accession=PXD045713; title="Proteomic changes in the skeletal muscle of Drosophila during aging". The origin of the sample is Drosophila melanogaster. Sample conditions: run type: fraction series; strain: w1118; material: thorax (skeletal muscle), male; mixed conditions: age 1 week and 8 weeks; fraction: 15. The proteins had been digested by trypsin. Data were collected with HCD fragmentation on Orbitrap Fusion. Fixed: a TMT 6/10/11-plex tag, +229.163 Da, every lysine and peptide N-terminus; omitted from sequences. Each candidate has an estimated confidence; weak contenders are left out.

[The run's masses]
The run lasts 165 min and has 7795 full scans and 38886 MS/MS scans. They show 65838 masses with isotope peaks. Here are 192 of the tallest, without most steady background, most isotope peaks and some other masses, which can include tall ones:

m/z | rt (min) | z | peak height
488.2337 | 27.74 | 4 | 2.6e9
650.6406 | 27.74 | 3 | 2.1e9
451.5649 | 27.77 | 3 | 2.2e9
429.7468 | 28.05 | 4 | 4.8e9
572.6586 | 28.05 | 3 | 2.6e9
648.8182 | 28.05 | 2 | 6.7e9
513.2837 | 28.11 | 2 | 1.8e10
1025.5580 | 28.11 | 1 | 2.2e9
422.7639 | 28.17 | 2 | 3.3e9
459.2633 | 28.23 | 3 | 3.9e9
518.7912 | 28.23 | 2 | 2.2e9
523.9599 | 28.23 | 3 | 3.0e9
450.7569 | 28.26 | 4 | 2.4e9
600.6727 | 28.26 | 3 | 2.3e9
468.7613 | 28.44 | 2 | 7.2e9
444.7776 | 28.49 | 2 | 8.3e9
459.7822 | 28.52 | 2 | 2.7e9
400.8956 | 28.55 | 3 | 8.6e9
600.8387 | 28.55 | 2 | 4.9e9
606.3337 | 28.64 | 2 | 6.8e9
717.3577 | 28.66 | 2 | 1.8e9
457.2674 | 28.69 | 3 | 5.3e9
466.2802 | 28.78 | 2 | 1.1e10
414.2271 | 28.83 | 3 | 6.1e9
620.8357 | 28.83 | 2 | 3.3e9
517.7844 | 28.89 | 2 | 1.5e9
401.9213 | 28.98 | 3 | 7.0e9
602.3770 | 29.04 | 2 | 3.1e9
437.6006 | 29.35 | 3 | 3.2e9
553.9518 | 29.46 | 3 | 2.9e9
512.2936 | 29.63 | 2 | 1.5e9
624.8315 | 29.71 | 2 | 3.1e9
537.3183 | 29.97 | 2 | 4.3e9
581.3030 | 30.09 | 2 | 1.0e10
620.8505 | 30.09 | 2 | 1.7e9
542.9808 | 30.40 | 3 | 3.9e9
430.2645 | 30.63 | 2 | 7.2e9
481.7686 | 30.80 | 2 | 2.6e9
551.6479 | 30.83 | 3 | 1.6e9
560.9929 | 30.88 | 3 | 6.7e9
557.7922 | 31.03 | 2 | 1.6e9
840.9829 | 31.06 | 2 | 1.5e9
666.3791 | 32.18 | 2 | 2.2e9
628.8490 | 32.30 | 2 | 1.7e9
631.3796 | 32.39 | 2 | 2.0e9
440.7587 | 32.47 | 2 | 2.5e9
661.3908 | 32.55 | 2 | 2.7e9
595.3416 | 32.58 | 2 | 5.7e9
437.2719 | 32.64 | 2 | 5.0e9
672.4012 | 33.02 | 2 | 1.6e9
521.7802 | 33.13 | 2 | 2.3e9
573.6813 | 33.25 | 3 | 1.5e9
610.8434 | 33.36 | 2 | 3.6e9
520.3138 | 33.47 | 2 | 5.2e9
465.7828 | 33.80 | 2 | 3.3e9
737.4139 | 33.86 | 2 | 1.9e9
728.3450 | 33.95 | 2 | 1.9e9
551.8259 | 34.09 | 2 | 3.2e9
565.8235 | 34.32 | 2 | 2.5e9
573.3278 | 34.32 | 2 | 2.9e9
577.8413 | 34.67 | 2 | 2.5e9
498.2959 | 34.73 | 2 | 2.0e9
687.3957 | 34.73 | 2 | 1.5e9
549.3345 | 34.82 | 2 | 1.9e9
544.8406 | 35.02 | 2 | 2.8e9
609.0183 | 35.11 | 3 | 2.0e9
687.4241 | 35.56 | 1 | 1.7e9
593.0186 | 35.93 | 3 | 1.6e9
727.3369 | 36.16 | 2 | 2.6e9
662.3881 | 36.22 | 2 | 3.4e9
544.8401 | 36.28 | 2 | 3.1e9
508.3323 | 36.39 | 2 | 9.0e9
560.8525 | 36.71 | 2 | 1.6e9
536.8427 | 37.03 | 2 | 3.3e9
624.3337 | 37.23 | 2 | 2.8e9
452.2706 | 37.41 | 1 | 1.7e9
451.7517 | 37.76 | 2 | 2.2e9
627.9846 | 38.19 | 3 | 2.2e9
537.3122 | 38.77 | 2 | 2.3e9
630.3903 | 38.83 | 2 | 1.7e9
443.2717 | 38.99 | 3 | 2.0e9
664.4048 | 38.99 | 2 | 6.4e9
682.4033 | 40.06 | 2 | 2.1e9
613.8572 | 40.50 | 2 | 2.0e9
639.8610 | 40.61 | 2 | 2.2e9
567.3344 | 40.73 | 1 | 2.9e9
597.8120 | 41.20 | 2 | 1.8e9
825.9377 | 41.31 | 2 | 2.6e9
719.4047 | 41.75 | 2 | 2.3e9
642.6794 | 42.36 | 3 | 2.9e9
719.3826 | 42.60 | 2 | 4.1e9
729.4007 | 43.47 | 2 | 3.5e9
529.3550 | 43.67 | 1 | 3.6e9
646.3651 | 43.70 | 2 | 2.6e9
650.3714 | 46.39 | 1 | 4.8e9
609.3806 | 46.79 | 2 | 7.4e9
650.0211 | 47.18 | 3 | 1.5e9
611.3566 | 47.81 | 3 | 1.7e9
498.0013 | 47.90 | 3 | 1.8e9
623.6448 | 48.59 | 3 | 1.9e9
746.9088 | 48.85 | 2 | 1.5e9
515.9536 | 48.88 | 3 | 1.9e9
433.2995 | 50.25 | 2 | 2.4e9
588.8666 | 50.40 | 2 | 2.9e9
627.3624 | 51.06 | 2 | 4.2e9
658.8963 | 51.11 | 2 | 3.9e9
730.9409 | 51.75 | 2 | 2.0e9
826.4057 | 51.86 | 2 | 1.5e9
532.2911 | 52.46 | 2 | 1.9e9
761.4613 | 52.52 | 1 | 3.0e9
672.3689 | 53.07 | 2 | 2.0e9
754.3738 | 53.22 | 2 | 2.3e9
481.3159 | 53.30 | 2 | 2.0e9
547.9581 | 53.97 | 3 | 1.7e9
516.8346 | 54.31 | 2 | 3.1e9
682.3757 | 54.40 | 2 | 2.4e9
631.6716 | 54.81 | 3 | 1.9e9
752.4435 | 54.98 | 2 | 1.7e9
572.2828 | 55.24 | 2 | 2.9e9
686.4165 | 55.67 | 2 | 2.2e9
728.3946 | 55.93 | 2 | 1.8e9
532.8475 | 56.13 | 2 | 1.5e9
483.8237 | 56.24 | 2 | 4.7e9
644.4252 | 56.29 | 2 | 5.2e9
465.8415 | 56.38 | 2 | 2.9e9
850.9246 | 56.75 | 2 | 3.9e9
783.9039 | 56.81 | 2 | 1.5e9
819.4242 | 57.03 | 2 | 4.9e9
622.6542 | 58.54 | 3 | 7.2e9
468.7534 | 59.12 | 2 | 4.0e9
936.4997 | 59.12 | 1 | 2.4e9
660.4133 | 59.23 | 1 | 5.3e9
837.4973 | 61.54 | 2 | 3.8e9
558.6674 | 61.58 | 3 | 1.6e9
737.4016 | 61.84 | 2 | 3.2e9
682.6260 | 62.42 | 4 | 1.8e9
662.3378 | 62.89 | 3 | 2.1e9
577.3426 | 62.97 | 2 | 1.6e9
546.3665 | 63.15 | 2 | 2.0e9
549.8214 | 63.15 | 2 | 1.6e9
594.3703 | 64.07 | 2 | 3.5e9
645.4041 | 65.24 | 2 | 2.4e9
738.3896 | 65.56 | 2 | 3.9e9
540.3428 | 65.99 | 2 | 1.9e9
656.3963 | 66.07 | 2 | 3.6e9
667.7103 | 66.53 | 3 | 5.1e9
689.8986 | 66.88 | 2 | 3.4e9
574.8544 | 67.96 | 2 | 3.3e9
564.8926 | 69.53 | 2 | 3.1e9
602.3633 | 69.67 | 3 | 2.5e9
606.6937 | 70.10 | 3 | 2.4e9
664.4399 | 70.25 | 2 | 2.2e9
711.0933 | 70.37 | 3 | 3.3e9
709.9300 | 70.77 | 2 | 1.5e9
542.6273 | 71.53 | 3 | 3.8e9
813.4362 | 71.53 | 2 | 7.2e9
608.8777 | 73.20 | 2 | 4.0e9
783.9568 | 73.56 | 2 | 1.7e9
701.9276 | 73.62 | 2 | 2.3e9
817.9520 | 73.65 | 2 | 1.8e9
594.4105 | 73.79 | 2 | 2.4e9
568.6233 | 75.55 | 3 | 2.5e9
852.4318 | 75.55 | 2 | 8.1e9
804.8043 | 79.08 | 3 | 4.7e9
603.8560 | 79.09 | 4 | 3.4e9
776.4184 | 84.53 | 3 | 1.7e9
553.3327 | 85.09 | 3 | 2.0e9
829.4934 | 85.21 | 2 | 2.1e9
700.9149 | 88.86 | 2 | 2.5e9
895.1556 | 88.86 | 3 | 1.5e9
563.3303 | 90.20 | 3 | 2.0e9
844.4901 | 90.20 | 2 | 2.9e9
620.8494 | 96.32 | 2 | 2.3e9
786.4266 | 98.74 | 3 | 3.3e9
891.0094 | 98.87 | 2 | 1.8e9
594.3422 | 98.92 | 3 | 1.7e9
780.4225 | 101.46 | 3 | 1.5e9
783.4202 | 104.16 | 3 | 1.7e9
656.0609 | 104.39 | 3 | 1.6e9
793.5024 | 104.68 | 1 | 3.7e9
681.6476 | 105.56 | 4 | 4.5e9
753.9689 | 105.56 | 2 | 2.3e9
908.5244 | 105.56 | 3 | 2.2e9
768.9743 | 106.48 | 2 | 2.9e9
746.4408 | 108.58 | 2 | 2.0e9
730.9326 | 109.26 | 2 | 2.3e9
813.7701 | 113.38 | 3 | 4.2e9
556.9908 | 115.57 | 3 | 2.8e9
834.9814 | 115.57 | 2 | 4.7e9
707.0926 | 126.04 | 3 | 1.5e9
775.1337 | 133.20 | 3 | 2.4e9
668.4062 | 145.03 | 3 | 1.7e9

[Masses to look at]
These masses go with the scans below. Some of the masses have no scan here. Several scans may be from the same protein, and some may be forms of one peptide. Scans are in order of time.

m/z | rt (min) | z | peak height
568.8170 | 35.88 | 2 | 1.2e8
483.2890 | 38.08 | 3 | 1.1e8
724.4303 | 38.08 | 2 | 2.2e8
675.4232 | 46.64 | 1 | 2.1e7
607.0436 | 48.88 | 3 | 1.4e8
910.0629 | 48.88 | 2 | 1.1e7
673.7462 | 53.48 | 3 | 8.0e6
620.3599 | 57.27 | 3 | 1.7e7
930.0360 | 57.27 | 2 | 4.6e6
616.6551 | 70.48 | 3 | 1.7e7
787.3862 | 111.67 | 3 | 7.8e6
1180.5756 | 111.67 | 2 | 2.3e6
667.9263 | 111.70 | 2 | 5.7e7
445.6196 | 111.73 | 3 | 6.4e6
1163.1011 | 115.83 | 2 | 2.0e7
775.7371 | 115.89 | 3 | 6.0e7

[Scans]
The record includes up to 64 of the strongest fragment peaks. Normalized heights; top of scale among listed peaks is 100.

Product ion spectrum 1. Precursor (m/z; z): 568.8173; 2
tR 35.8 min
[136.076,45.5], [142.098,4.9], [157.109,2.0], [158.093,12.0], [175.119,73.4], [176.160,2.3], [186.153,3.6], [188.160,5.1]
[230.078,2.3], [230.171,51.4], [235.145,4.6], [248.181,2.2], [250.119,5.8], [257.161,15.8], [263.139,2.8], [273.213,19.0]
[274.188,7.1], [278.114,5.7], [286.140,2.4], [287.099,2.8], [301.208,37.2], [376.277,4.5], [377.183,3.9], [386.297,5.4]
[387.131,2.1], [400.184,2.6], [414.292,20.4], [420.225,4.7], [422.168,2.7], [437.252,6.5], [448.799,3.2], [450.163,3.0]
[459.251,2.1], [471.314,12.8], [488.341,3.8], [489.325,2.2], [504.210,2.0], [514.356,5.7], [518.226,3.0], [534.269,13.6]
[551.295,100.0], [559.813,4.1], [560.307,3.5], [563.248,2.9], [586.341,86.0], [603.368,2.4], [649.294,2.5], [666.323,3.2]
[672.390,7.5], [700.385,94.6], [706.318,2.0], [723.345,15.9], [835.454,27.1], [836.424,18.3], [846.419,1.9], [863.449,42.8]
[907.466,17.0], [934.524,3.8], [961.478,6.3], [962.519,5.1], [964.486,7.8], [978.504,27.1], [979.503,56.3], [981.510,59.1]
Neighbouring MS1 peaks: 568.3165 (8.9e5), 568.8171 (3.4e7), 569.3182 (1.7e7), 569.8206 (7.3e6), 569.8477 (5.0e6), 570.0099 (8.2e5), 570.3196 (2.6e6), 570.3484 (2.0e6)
Assignments: {"y1+": 175.119, "y2+": 274.188, "y3+": 437.252, "y4+": 551.295, "y5+": 666.323, "y6+": 723.345, "y7+": 836.424, "b1+": 301.208, "b2+": 414.292, "b3+": 471.314, "b4+": 586.341, "b5+": 700.385, "b6+": 863.449, "b7+": 962.519, "y1-H2O+": 157.109, "y1-NH3+": 158.093, "y2-NH3+": 257.161, "y3-NH3+": 420.225, "y4-NH3+": 534.269, "y5-NH3+": 649.294, "y6-NH3+": 706.318, "b6-NH3+": 846.419, "a1+": 273.213, "a2+": 386.297, "a5+": 672.390, "a6+": 835.454, "a7+": 934.524, "precursor-H2O++": 559.813, "precursor-NH3++": 560.307, "internal-DN": 230.078, "internal-YV-CO": 235.145, "internal-NY-CO": 250.119, "internal-YV": 263.139, "internal-NY": 278.114, "internal-LGD": 286.140, "internal-GDN": 287.099, "internal-NYV": 377.183, "internal-LGDN": 400.184, "internal-GDNY": 450.163, "Y immonium": 136.076, "intact tag": 230.171}
Putative IDs:
1) ALGDNYVR: near certain, 99%

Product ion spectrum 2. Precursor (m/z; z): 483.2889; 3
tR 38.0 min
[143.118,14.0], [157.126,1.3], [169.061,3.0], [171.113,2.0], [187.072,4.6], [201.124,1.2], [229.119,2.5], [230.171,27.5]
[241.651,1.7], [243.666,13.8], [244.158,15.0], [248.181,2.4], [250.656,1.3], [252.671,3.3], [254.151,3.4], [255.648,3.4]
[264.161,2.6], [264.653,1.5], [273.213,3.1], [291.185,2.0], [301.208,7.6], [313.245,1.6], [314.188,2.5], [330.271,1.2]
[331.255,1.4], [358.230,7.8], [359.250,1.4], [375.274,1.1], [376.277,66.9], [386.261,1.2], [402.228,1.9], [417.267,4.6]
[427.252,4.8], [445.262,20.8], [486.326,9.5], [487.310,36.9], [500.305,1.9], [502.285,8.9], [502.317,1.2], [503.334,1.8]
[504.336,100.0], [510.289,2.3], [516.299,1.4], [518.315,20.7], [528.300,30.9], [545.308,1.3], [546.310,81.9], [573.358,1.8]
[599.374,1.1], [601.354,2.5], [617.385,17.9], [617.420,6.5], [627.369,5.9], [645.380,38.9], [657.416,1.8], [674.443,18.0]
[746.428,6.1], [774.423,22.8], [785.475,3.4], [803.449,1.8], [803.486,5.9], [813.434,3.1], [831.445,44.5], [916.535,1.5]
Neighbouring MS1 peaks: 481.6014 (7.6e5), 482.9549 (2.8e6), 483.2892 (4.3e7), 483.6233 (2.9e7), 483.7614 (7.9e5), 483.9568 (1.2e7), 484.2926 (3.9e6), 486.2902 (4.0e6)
Assignments: {"y1+": 376.277, "y2+": 504.336, "y2++": 252.671, "y3+": 617.420, "y4+": 674.443, "y5+": 803.486, "b1+": 301.208, "b2+": 358.230, "b3+": 445.262, "b4+": 546.310, "b5+": 645.380, "b6+": 774.423, "b7+": 831.445, "y1-NH3+": 359.250, "y2-H2O+": 486.326, "y2-NH3+": 487.310, "y2-NH3++": 244.158, "y4-NH3+": 657.416, "y5-H2O+": 785.475, "b3-H2O+": 427.252, "b4-H2O+": 528.300, "b5-H2O+": 627.369, "b7-H2O+": 813.434, "a1+": 273.213, "a3+": 417.267, "a4+": 518.315, "a5+": 617.385, "a6+": 746.428, "a7+": 803.449, "internal-GI-CO": 143.118, "internal-EG-H2O": 169.061, "internal-GI": 171.113, "internal-EG": 187.072, "internal-TV": 201.124, "internal-VE": 229.119, "intact tag": 230.171}
Putative IDs:
1) AGSTVEGIQK: near certain, 99%

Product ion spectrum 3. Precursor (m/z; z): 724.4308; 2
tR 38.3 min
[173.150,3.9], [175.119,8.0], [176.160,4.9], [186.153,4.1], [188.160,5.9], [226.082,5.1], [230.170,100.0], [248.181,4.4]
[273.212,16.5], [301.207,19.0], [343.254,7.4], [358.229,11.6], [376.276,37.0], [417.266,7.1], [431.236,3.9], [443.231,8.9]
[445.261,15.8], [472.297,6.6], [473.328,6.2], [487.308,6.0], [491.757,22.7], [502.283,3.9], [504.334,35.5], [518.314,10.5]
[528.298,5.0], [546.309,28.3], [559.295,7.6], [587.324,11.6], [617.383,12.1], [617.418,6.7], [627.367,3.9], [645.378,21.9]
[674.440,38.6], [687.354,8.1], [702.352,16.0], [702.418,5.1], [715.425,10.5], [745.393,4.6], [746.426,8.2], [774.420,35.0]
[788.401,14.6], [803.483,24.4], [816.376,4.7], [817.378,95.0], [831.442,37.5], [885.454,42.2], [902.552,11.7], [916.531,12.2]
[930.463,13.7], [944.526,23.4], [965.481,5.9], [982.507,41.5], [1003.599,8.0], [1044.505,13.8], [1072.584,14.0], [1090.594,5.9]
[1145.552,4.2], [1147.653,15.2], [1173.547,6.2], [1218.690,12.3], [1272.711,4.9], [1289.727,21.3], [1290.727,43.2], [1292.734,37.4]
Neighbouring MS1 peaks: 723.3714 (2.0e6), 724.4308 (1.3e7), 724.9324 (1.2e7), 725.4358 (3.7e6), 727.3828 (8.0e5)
The same neutral mass as scan 2, in a different charge state and at about the same time. Shared peaks include that scan's b5+, b6+, b7+, y1+, y2+, y3+, y4+ and y5+.
Assignments: {"y1+": 376.276, "y2+": 504.334, "y3+": 617.418, "y4+": 674.440, "y5+": 803.483, "y6+": 902.552, "y7+": 1003.599, "y9+": 1147.653, "b1+": 301.207, "b2+": 358.229, "b3+": 445.261, "b4+": 546.309, "b5+": 645.378, "b6+": 774.420, "b7+": 831.442, "b8+": 944.526, "b9+": 1072.584, "y2-NH3+": 487.308, "b4-H2O+": 528.298, "b5-H2O+": 627.367, "a1+": 273.212, "a3+": 417.266, "a4+": 518.314, "a5+": 617.383, "a6+": 746.426, "a8+": 916.531, "precursor-H2O++": 715.425, "intact tag": 230.170}
Putative IDs:
1) AGSTVEGIQK: near certain, 99%

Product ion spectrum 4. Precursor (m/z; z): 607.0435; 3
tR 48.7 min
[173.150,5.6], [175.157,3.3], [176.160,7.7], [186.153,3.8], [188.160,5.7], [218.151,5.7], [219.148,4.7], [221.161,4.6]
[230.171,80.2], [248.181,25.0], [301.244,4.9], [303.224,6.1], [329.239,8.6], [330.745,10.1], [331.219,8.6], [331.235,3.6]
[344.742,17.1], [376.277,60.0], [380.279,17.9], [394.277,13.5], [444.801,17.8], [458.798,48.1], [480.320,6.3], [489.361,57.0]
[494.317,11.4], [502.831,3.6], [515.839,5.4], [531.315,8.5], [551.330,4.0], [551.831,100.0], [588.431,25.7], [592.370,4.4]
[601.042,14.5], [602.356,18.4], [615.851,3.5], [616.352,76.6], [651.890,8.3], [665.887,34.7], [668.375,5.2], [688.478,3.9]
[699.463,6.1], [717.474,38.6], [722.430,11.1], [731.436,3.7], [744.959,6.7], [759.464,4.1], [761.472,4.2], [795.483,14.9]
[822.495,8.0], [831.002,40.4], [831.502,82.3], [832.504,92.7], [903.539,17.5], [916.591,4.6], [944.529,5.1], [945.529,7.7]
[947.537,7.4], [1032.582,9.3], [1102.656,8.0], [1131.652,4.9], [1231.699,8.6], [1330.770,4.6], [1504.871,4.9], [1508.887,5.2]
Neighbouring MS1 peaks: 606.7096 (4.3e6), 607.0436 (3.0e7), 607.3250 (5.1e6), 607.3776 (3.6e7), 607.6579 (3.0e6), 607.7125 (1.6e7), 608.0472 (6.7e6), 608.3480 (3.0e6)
Assignments: {"y1+": 376.277, "y2+": 489.361, "y3+": 588.431, "y4+": 717.474, "y5+": 832.504, "y6+": 903.539, "y7+": 1032.582, "y8+": 1131.652, "y9++": 744.959, "b1+": 331.219, "b2+": 688.478, "b2++": 344.742, "b3++": 394.277, "b4+": 916.591, "b4++": 458.798, "b5++": 494.317, "b6+": 1102.656, "b6++": 551.831, "b7+": 1231.699, "b7++": 616.352, "b8+": 1330.770, "b8++": 665.887, "b9++": 722.430, "y4-H2O+": 699.463, "a1+": 303.224, "precursor-H2O+++": 601.042, "intact tag": 230.171}
Putative IDs:
1) TKVEADEVLK: near certain, 99%

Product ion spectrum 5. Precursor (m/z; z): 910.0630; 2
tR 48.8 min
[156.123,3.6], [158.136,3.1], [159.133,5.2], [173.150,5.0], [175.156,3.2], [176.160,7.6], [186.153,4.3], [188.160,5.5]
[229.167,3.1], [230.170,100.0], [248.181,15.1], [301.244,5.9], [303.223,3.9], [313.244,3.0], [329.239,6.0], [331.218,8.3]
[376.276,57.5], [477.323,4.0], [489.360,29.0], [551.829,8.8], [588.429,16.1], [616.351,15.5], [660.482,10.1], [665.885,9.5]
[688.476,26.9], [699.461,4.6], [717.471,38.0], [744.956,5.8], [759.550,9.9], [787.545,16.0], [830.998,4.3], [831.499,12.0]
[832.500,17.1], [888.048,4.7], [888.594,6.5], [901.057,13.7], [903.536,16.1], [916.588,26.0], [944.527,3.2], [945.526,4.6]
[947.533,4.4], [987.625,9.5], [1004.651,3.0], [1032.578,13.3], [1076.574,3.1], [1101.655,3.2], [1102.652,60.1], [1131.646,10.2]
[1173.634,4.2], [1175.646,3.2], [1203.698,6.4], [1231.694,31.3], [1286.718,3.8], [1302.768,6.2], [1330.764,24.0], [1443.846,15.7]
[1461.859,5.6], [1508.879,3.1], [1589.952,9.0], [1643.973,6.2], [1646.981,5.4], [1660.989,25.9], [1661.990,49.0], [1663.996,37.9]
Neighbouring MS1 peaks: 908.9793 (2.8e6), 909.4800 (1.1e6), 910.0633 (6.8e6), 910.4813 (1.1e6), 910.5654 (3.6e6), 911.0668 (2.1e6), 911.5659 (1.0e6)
The same neutral mass as scan 4, at another charge and at about the same time. The peaks in common include scan 4's y2+, y3+, y4+, y5+, y6+, y7+, y8+ and y9++.
Assignments: {"y1+": 376.276, "y2+": 489.360, "y3+": 588.429, "y4+": 717.471, "y5+": 832.500, "y6+": 903.536, "y7+": 1032.578, "y8+": 1131.646, "y9++": 744.956, "b1+": 331.218, "b2+": 688.476, "b3+": 787.545, "b4+": 916.588, "b5+": 987.625, "b6+": 1102.652, "b6++": 551.829, "b7+": 1231.694, "b7++": 616.351, "b8+": 1330.764, "b8++": 665.885, "b9+": 1443.846, "y4-H2O+": 699.461, "a1+": 303.223, "a2+": 660.482, "a3+": 759.550, "a4+": 888.594, "a7+": 1203.698, "a8+": 1302.768, "precursor-H2O++": 901.057, "intact tag": 230.170}
Putative IDs:
1) TKVEADEVLK: near certain, 99%

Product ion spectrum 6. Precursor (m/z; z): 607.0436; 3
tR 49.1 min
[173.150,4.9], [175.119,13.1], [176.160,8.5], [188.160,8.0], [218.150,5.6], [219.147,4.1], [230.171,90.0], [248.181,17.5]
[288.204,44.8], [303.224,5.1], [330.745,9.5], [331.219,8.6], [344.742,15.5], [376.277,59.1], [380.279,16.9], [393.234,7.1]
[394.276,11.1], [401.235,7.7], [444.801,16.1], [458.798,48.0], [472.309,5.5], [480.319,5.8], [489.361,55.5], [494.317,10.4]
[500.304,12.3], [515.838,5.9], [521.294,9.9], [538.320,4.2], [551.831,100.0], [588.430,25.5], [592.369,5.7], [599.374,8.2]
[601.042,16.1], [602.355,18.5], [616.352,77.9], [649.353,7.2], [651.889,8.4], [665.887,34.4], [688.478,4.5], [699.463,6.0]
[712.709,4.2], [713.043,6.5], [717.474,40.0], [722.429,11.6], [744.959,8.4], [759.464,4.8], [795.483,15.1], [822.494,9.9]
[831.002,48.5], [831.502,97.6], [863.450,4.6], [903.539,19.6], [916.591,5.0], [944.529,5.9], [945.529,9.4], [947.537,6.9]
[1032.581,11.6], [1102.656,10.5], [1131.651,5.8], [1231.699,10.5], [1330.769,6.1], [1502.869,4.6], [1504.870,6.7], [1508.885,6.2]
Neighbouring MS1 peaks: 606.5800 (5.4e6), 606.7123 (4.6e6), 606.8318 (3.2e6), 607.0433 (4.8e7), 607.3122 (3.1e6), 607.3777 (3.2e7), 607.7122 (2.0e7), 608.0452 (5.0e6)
Same precursor as scan 4 and at about the same time. The peaks in common include that scan's y1+, y2+, y3+, y4+, y6+, y7+, y8+ and y9++.
Assignments: {"y1+": 376.277, "y2+": 489.361, "y3+": 588.430, "y4+": 717.474, "y6+": 903.539, "y7+": 1032.581, "y8+": 1131.651, "y9++": 744.959, "b1+": 331.219, "b2+": 688.478, "b2++": 344.742, "b3++": 394.276, "b4+": 916.591, "b4++": 458.798, "b5++": 494.317, "b6+": 1102.656, "b6++": 551.831, "b7+": 1231.699, "b7++": 616.352, "b8+": 1330.769, "b8++": 665.887, "b9++": 722.429, "y4-H2O+": 699.463, "a1+": 303.224, "precursor-H2O+++": 601.042, "intact tag": 230.171}
Putative IDs:
1) TKVEADEVLK: near certain, 99%

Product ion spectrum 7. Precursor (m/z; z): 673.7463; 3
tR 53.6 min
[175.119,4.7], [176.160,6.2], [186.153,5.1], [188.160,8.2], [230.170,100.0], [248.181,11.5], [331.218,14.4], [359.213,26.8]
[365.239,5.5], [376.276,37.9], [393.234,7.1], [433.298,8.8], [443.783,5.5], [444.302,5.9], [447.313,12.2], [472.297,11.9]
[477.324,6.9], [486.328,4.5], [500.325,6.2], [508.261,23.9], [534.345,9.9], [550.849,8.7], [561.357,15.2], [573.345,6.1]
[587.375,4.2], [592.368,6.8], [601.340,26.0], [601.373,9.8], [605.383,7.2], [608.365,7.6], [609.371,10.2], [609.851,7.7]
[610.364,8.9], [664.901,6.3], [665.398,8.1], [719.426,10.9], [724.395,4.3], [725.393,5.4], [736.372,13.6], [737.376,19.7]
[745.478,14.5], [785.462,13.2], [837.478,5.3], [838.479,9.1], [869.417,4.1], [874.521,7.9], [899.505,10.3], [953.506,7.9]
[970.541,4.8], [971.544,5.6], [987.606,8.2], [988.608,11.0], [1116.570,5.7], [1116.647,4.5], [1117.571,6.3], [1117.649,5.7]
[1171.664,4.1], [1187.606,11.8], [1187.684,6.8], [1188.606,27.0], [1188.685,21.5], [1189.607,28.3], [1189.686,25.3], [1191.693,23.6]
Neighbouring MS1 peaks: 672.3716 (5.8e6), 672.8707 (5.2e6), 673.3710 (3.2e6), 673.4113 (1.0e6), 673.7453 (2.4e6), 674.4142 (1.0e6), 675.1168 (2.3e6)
Assignments: {"y1+": 376.276, "y2+": 433.298, "y3+": 534.345, "y4+": 605.383, "y5+": 719.426, "b4++": 443.783, "b5++": 500.325, "b6++": 550.849, "b7++": 601.373, "y4-H2O+": 587.375, "y9-NH3+": 1116.647, "y10-NH3+": 1187.684, "b7-H2O++": 592.368, "b11-NH3++": 785.462, "intact tag": 230.170, "y9-NH3+ isotope": 1117.649}
Putative IDs:
1) MKPALTTVNATGK: near certain, 99%

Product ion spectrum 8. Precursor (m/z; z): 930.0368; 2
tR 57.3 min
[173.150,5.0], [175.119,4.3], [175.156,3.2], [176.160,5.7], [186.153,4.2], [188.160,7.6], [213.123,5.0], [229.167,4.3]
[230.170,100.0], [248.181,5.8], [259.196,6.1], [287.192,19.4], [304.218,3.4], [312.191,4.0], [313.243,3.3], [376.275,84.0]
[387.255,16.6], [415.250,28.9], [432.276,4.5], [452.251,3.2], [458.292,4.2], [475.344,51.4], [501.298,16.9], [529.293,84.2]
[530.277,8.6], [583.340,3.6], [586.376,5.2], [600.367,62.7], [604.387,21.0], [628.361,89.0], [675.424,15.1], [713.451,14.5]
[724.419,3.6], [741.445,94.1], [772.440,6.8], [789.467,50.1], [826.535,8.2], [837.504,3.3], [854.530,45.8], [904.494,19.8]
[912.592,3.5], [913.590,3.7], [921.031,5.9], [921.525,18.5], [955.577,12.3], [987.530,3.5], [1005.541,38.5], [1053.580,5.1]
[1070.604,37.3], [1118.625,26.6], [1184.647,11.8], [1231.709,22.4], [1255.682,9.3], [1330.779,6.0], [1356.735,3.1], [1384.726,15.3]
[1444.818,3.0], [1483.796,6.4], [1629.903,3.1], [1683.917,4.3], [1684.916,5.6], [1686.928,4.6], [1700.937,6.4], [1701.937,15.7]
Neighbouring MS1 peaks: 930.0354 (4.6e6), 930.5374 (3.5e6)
Assignments: {"y1+": 376.275, "y2+": 475.344, "y3+": 604.387, "y4+": 675.424, "y5+": 789.467, "y6+": 904.494, "y7+": 1005.541, "y8+": 1118.625, "y9+": 1231.709, "y10+": 1330.779, "y11+": 1444.818, "b1+": 287.192, "b2+": 415.250, "b3+": 529.293, "b4+": 628.361, "b5+": 741.445, "b6+": 854.530, "b7+": 955.577, "b8+": 1070.604, "b9+": 1184.647, "b10+": 1255.682, "b11+": 1384.726, "b12+": 1483.796, "y3-H2O+": 586.376, "y5-NH3+": 772.440, "y7-H2O+": 987.530, "b5-NH3+": 724.419, "b6-NH3+": 837.504, "b8-NH3+": 1053.580, "a1+": 259.196, "a2+": 387.255, "a3+": 501.298, "a4+": 600.367, "a5+": 713.451, "a6+": 826.535, "a11+": 1356.735, "precursor-H2O++": 921.031, "precursor-NH3++": 921.525, "intact tag": 230.170}
Putative IDs:
1) GQNVLLTDNAEVK: near certain, 99%

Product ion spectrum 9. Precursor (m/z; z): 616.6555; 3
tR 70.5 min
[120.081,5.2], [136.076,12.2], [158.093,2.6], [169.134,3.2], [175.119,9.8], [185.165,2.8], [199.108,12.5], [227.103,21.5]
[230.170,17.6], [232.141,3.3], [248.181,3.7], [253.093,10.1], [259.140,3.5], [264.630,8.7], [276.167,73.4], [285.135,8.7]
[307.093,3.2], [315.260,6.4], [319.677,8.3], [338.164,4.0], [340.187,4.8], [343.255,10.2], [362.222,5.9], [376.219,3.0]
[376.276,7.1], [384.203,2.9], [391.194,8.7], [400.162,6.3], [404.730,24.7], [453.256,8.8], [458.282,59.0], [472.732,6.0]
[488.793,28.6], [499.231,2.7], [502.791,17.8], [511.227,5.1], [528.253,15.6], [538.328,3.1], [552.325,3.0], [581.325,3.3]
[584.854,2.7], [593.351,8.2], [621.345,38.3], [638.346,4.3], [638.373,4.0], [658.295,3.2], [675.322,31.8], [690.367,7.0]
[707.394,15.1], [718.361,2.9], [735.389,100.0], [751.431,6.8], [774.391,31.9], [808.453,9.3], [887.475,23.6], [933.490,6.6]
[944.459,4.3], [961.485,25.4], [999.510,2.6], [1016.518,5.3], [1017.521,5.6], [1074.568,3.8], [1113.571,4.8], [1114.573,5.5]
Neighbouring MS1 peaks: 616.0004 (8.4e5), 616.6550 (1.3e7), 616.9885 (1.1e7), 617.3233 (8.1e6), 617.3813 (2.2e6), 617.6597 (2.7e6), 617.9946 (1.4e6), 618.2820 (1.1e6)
Assignments: {"y1+": 175.119, "y2+": 276.167, "y3+": 391.194, "y4+": 528.253, "y4++": 264.630, "y5+": 675.322, "y5++": 338.164, "y6+": 774.391, "y7+": 887.475, "y8+": 1016.518, "y9+": 1113.571, "b1+": 343.255, "b2+": 458.282, "b3+": 621.345, "b4+": 735.389, "b6+": 961.485, "b7+": 1074.568, "y1-NH3+": 158.093, "y2-NH3+": 259.140, "y4-NH3+": 511.227, "y5-NH3+": 658.295, "b4-NH3+": 718.361, "b6-NH3+": 944.459, "a1+": 315.260, "a3+": 593.351, "a4+": 707.394, "a6+": 933.490, "internal-PE-CO": 199.108, "internal-PE": 227.103, "internal-HD": 253.093, "internal-FH": 285.135, "internal-PEI": 340.187, "internal-VFH": 384.203, "internal-FHD": 400.162, "internal-VFHD": 499.231, "F immonium": 120.081, "Y immonium": 136.076, "intact tag": 230.170, "y8+ isotope": 1017.521, "y9+ isotope": 1114.573}
Putative IDs:
1) IDYNPEIVFHDTR: near certain, 99%

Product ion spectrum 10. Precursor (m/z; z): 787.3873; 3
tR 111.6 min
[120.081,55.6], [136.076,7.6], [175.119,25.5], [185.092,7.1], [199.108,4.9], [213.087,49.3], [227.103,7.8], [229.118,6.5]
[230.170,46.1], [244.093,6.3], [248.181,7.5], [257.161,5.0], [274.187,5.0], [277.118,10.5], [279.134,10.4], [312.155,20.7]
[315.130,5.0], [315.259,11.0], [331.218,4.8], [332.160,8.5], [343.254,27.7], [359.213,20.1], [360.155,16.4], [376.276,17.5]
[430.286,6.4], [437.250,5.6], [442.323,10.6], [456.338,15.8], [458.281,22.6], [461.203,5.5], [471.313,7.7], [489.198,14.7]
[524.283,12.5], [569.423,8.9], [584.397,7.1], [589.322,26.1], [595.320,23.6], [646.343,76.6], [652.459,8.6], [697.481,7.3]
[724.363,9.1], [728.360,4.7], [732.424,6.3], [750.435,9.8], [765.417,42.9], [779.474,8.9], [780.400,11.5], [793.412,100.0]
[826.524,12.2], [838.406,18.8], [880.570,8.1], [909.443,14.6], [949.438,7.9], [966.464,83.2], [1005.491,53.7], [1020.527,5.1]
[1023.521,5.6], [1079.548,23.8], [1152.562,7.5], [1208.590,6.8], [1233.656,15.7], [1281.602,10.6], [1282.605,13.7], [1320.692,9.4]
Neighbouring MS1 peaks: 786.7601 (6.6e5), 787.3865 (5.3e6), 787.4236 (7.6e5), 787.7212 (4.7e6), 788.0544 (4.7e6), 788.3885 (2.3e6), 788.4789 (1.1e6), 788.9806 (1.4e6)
Assignments: {"y1+": 175.119, "y2+": 274.187, "y3+": 437.250, "y4+": 524.283, "y5+": 595.320, "y6+": 724.363, "y7+": 838.406, "y8+": 909.443, "y9+": 966.464, "y10+": 1079.548, "y11+": 1208.590, "b1+": 359.213, "b2+": 458.281, "b3+": 589.322, "b4+": 646.343, "b5+": 793.412, "b7+": 1005.491, "b8+": 1152.562, "b9+": 1281.602, "y2-NH3+": 257.161, "y9-NH3+": 949.438, "a1+": 331.218, "a2+": 430.286, "a5+": 765.417, "internal-PD-CO": 185.092, "internal-PD": 213.087, "internal-NE": 244.093, "internal-FE": 277.118, "internal-ANE": 315.130, "internal-FPD": 360.155, "internal-PDFE": 489.198, "F immonium": 120.081, "Y immonium": 136.076, "intact tag": 230.170, "b9+ isotope": 1282.605}
Putative IDs:
1) EVMGFPDFEIGANEASYVR: near certain, 99%

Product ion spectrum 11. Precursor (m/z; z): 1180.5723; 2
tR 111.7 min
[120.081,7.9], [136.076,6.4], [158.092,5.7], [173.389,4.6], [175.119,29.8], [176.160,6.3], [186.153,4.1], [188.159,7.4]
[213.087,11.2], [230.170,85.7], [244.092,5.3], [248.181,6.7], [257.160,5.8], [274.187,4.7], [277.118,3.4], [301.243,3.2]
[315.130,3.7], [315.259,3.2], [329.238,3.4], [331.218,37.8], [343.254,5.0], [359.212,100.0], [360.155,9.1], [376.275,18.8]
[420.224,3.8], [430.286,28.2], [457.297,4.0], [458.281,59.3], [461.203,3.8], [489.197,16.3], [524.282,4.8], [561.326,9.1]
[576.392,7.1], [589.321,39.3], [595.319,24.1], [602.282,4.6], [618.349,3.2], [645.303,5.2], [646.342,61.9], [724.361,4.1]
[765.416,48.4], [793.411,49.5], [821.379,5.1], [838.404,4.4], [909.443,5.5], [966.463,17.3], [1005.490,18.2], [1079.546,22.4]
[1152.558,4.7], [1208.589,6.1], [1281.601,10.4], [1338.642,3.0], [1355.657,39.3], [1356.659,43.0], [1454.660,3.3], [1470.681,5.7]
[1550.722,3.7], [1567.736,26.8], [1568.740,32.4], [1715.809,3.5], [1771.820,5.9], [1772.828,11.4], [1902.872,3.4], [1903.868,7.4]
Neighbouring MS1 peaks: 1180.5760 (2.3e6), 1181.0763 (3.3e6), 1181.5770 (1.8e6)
Same neutral mass as scan 10, in a different charge state and at about the same time. Recurring here: that scan's y4+, y5+, y6+, y7+, y8+, y9+, y10+ and y11+.
Assignments: {"y1+": 175.119, "y2+": 274.187, "y4+": 524.282, "y5+": 595.319, "y6+": 724.361, "y7+": 838.404, "y8+": 909.443, "y9+": 966.463, "y10+": 1079.546, "y11+": 1208.589, "y12+": 1355.657, "y13+": 1470.681, "y14+": 1567.736, "y16+": 1771.820, "y17+": 1902.872, "b1+": 359.212, "b2+": 458.281, "b3+": 589.321, "b4+": 646.342, "b5+": 793.411, "b7+": 1005.490, "b8+": 1152.558, "b9+": 1281.601, "y1-NH3+": 158.092, "y2-NH3+": 257.160, "y3-NH3+": 420.224, "y7-NH3+": 821.379, "y12-NH3+": 1338.642, "y14-NH3+": 1550.722, "a1+": 331.218, "a2+": 430.286, "a3+": 561.326, "a4+": 618.349, "a5+": 765.416, "internal-PD": 213.087, "internal-NE": 244.092, "internal-FE": 277.118, "internal-ANE": 315.130, "internal-FPD": 360.155, "internal-PDFE": 489.197, "internal-PDFEI": 602.282, "F immonium": 120.081, "Y immonium": 136.076, "intact tag": 230.170, "y12+ isotope": 1356.659, "y14+ isotope": 1568.740, "y16+ isotope": 1772.828, "y17+ isotope": 1903.868}
Putative IDs:
1) EVMGFPDFEIGANEASYVR: near certain, 99%

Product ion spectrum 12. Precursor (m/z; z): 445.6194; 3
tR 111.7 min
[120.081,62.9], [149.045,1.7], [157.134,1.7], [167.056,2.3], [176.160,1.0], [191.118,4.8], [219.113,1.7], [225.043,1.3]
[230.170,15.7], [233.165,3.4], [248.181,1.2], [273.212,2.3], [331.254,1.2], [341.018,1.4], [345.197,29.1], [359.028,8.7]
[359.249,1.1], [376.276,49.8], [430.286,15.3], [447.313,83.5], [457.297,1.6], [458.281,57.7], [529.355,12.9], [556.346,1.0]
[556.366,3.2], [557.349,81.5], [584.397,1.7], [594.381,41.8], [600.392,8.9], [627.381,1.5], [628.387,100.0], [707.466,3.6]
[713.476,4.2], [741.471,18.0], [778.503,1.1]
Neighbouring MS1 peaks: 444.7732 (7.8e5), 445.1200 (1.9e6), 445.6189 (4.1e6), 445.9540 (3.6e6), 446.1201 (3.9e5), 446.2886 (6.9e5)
Assignments: {"y1+": 376.276, "y2+": 447.313, "y3+": 594.381, "y4+": 707.466, "y5+": 778.503, "b1+": 345.197, "b2+": 458.281, "b3+": 557.349, "b4+": 628.387, "b5+": 741.471, "y1-NH3+": 359.249, "a2+": 430.286, "a3+": 529.355, "a4+": 600.392, "a5+": 713.476, "internal-FA-CO": 191.118, "internal-FA": 219.113, "F immonium": 120.081, "intact tag": 230.170}
Putative IDs:
1) DLVALFAK: near certain, 99%

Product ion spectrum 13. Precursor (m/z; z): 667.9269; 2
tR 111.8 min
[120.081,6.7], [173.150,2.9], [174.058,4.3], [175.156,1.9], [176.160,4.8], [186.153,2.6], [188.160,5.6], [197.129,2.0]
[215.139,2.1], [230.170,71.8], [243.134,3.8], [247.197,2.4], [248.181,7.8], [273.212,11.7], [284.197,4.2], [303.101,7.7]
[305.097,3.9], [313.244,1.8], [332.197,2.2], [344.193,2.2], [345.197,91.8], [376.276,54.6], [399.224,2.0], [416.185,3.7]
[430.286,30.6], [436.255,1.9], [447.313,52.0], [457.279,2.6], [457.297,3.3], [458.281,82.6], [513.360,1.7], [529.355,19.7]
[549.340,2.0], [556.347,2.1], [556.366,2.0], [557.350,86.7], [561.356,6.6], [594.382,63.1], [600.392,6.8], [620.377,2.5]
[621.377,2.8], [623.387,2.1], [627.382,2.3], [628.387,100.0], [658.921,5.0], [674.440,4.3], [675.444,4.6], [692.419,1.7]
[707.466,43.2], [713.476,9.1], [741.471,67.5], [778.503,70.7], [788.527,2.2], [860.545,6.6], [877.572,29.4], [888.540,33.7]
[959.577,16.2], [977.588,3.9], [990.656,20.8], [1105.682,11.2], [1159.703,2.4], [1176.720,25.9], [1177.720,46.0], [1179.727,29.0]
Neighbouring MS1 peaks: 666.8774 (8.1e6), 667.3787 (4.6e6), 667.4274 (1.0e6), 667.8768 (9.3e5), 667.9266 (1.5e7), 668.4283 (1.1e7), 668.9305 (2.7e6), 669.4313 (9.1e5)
The same neutral mass as scan 12, at another charge and at about the same time. Shared peaks include that scan's b3+, b4+, b5+, y1+, y2+, y3+, y4+ and y5+.
Assignments: {"y1+": 376.276, "y2+": 447.313, "y3+": 594.382, "y4+": 707.466, "y5+": 778.503, "y6+": 877.572, "y7+": 990.656, "b1+": 345.197, "b2+": 458.281, "b3+": 557.350, "b4+": 628.387, "b5+": 741.471, "b6+": 888.540, "b7+": 959.577, "y6-NH3+": 860.545, "a2+": 430.286, "a3+": 529.355, "a4+": 600.392, "a5+": 713.476, "precursor-H2O++": 658.921, "internal-LVA": 284.197, "internal-ALF": 332.197, "F immonium": 120.081, "intact tag": 230.170}
Putative IDs:
1) DLVALFAK: near certain, 99%

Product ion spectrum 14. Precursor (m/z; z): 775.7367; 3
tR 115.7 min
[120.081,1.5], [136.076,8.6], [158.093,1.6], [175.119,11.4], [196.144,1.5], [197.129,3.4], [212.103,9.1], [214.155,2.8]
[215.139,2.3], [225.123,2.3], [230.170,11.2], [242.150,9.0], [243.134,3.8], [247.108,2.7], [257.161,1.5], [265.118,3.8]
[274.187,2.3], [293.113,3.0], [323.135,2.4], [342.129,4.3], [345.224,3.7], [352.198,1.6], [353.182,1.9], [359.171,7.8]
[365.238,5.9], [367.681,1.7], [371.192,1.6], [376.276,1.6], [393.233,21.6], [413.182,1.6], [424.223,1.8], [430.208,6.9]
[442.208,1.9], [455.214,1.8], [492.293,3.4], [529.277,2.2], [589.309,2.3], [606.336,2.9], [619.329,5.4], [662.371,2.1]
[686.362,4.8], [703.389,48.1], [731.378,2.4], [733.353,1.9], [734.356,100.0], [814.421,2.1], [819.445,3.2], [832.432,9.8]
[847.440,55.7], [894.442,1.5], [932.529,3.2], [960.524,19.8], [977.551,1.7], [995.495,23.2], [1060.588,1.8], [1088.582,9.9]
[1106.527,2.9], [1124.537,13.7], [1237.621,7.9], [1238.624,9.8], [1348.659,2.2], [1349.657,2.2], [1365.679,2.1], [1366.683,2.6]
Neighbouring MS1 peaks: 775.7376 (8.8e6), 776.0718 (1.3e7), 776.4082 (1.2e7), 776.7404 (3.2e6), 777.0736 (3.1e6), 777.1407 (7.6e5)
Assignments: {"y1+": 175.119, "y2+": 274.187, "y3+": 345.224, "y4+": 492.293, "y5+": 606.336, "y6+": 703.389, "y6++": 352.198, "y7+": 832.432, "y8+": 995.495, "y9+": 1124.537, "y10+": 1237.621, "y11+": 1365.679, "b1+": 393.233, "b3+": 619.329, "b4+": 734.356, "b5+": 847.440, "b6+": 960.524, "b7+": 1088.582, "y1-NH3+": 158.093, "y2-NH3+": 257.161, "y5-NH3+": 589.309, "y6-NH3+": 686.362, "y7-H2O+": 814.421, "y9-H2O+": 1106.527, "y11-NH3+": 1348.659, "y12-NH3++": 731.378, "a1+": 365.238, "a5+": 819.445, "a6+": 932.529, "a7+": 1060.588, "internal-PN": 212.103, "internal-LQ-CO": 214.155, "internal-LE-CO": 215.139, "internal-LE-H2O": 225.123, "internal-LQ": 242.150, "internal-LE": 243.134, "internal-EY-CO": 265.118, "internal-EY": 293.113, "internal-PED": 342.129, "internal-QLE-H2O": 353.182, "internal-PNF": 359.171, "internal-QLE": 371.192, "internal-PNFA": 430.208, "internal-PEDI": 455.214, "internal-PNFAV": 529.277, "F immonium": 120.081, "Y immonium": 136.076, "intact tag": 230.170, "y10+ isotope": 1238.624, "y11-NH3+ isotope": 1349.657, "y11+ isotope": 1366.683}
Putative IDs:
1) YPEDILQLEYEPNFAVR: near certain, 99%

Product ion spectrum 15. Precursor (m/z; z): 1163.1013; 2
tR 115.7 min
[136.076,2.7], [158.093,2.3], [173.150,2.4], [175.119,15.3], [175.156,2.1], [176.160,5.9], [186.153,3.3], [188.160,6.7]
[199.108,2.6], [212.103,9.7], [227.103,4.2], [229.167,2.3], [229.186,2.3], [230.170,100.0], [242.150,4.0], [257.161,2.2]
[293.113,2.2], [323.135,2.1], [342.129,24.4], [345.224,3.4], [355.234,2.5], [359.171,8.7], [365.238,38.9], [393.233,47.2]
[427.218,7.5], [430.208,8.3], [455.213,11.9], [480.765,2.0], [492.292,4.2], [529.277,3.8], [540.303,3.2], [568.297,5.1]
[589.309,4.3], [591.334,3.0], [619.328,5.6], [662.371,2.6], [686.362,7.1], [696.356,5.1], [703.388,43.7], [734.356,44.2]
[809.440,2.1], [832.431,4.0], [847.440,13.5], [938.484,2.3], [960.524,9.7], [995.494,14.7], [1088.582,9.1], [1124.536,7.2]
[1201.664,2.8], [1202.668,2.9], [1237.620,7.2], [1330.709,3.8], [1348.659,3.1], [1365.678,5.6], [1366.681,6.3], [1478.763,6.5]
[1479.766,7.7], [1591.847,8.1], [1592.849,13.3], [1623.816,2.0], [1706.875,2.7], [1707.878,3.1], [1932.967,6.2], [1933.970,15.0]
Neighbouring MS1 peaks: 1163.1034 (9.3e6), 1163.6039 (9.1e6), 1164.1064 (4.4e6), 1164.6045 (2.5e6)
The same neutral mass as scan 14, in a different charge state and at about the same time. The peaks in common include scan 14's y3+, y4+, y6+, y7+, y8+, y9+, y10+ and y11+.
Assignments: {"y1+": 175.119, "y3+": 345.224, "y4+": 492.292, "y6+": 703.388, "y7+": 832.431, "y8+": 995.494, "y9+": 1124.536, "y10+": 1237.620, "y11+": 1365.678, "y12+": 1478.763, "y13+": 1591.847, "y14+": 1706.875, "y16+": 1932.967, "b1+": 393.233, "b3+": 619.328, "b4+": 734.356, "b5+": 847.440, "b6+": 960.524, "b7+": 1088.582, "b8+": 1201.664, "b9+": 1330.709, "y1-NH3+": 158.093, "y2-NH3+": 257.161, "y5-NH3+": 589.309, "y6-NH3+": 686.362, "y11-NH3+": 1348.659, "a1+": 365.238, "a3+": 591.334, "internal-PE-CO": 199.108, "internal-PN": 212.103, "internal-PE": 227.103, "internal-LQ": 242.150, "internal-EY": 293.113, "internal-PED": 342.129, "internal-ILQ": 355.234, "internal-PNF": 359.171, "internal-PNFA": 430.208, "internal-PEDI": 455.213, "internal-PNFAV": 529.277, "internal-PEDIL": 568.297, "internal-PEDILQ": 696.356, "Y immonium": 136.076, "intact tag": 230.170, "b8+ isotope": 1202.668, "y11+ isotope": 1366.681, "y12+ isotope": 1479.766, "y13+ isotope": 1592.849, "y14+ isotope": 1707.878}
Putative IDs:
1) YPEDILQLEYEPNFAVR: near certain, 99%

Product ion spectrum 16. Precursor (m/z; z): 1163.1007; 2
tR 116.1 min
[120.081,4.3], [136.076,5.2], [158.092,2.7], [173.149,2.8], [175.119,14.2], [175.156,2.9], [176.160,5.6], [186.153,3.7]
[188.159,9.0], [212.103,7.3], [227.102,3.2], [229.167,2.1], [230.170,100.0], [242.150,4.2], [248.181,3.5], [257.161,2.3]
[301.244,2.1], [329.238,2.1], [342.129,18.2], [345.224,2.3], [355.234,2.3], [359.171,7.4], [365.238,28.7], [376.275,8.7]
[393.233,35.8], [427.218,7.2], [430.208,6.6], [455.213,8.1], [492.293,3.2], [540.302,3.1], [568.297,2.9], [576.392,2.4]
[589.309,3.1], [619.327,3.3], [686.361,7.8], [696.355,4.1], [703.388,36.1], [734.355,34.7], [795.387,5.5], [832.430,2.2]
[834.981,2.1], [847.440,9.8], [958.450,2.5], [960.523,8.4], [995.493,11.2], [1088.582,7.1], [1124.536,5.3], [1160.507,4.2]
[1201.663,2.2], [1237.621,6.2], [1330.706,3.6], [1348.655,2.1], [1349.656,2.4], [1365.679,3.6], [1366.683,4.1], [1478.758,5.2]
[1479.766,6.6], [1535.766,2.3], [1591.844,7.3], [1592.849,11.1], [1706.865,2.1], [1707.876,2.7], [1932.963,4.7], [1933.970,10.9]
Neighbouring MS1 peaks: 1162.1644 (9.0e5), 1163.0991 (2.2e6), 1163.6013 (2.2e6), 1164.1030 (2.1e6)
The same precursor as scan 15 and at about the same time. Shared peaks include scan 15's y8+, y9+, y10+, y11+, y12+, y13+, y14+ and y16+.
Assignments: {"y1+": 175.119, "y3+": 345.224, "y4+": 492.293, "y6+": 703.388, "y7+": 832.430, "y8+": 995.493, "y9+": 1124.536, "y10+": 1237.621, "y11+": 1365.679, "y12+": 1478.758, "y13+": 1591.844, "y14+": 1706.865, "y16+": 1932.963, "b1+": 393.233, "b3+": 619.327, "b4+": 734.355, "b5+": 847.440, "b6+": 960.523, "b7+": 1088.582, "b8+": 1201.663, "b9+": 1330.706, "y1-NH3+": 158.092, "y2-NH3+": 257.161, "y5-NH3+": 589.309, "y6-NH3+": 686.361, "y11-NH3+": 1348.655, "a1+": 365.238, "internal-PN": 212.103, "internal-PE": 227.102, "internal-LQ": 242.150, "internal-PED": 342.129, "internal-ILQ": 355.234, "internal-PNF": 359.171, "internal-PNFA": 430.208, "internal-PEDI": 455.213, "internal-PEDIL": 568.297, "internal-PEDILQ": 696.355, "F immonium": 120.081, "Y immonium": 136.076, "intact tag": 230.170, "y11-NH3+ isotope": 1349.656, "y11+ isotope": 1366.683, "y12+ isotope": 1479.766, "y13+ isotope": 1592.849, "y14+ isotope": 1707.876}
Putative IDs:
1) YPEDILQLEYEPNFAVR: near certain, 99%

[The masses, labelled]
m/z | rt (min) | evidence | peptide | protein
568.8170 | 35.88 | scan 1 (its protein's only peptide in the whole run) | ALGDNYVR | Sdhaf3 (rests on one peptide)
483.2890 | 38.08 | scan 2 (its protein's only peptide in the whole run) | AGSTVEGIQK | FI23938p1 (T1W0I3) (rests on one peptide)
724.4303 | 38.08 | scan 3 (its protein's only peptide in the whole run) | AGSTVEGIQK | FI23938p1 (T1W0I3) (rests on one peptide)
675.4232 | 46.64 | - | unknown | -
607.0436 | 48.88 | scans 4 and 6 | TKVEADEVLK | Nt5c
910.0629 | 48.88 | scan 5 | TKVEADEVLK | Nt5c
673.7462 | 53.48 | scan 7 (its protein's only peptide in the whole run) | MKPALTTVNATGK | palmitoyl-protein hydrolase (Q9VGV9) (rests on one peptide)
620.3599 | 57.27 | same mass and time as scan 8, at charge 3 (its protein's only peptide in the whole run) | GQNVLLTDNAEVK | msn (rests on one peptide)
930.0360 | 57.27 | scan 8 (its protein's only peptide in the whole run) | GQNVLLTDNAEVK | msn (rests on one peptide)
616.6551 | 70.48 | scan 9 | IDYNPEIVFHDTR | Nt5c
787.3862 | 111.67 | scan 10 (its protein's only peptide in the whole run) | EVMGFPDFEIGANEASYVR | Fmo1 (rests on one peptide)
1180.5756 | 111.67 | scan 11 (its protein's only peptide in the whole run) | EVMGFPDFEIGANEASYVR | Fmo1 (rests on one peptide)
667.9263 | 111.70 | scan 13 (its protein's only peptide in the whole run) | DLVALFAK | mod (rests on one peptide)
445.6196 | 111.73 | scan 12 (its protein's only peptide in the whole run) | DLVALFAK | mod (rests on one peptide)
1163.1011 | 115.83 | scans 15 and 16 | YPEDILQLEYEPNFAVR | Nt5c
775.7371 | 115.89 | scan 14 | YPEDILQLEYEPNFAVR | Nt5c

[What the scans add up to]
- Scans 4, 5, 6, 9, 14, 15 and 16: 3 peptides of FI20020p1 (Nt5c, A1Z7V9). These scans cover residues 147-163, 193-202 and 256-268 of its 548 residues.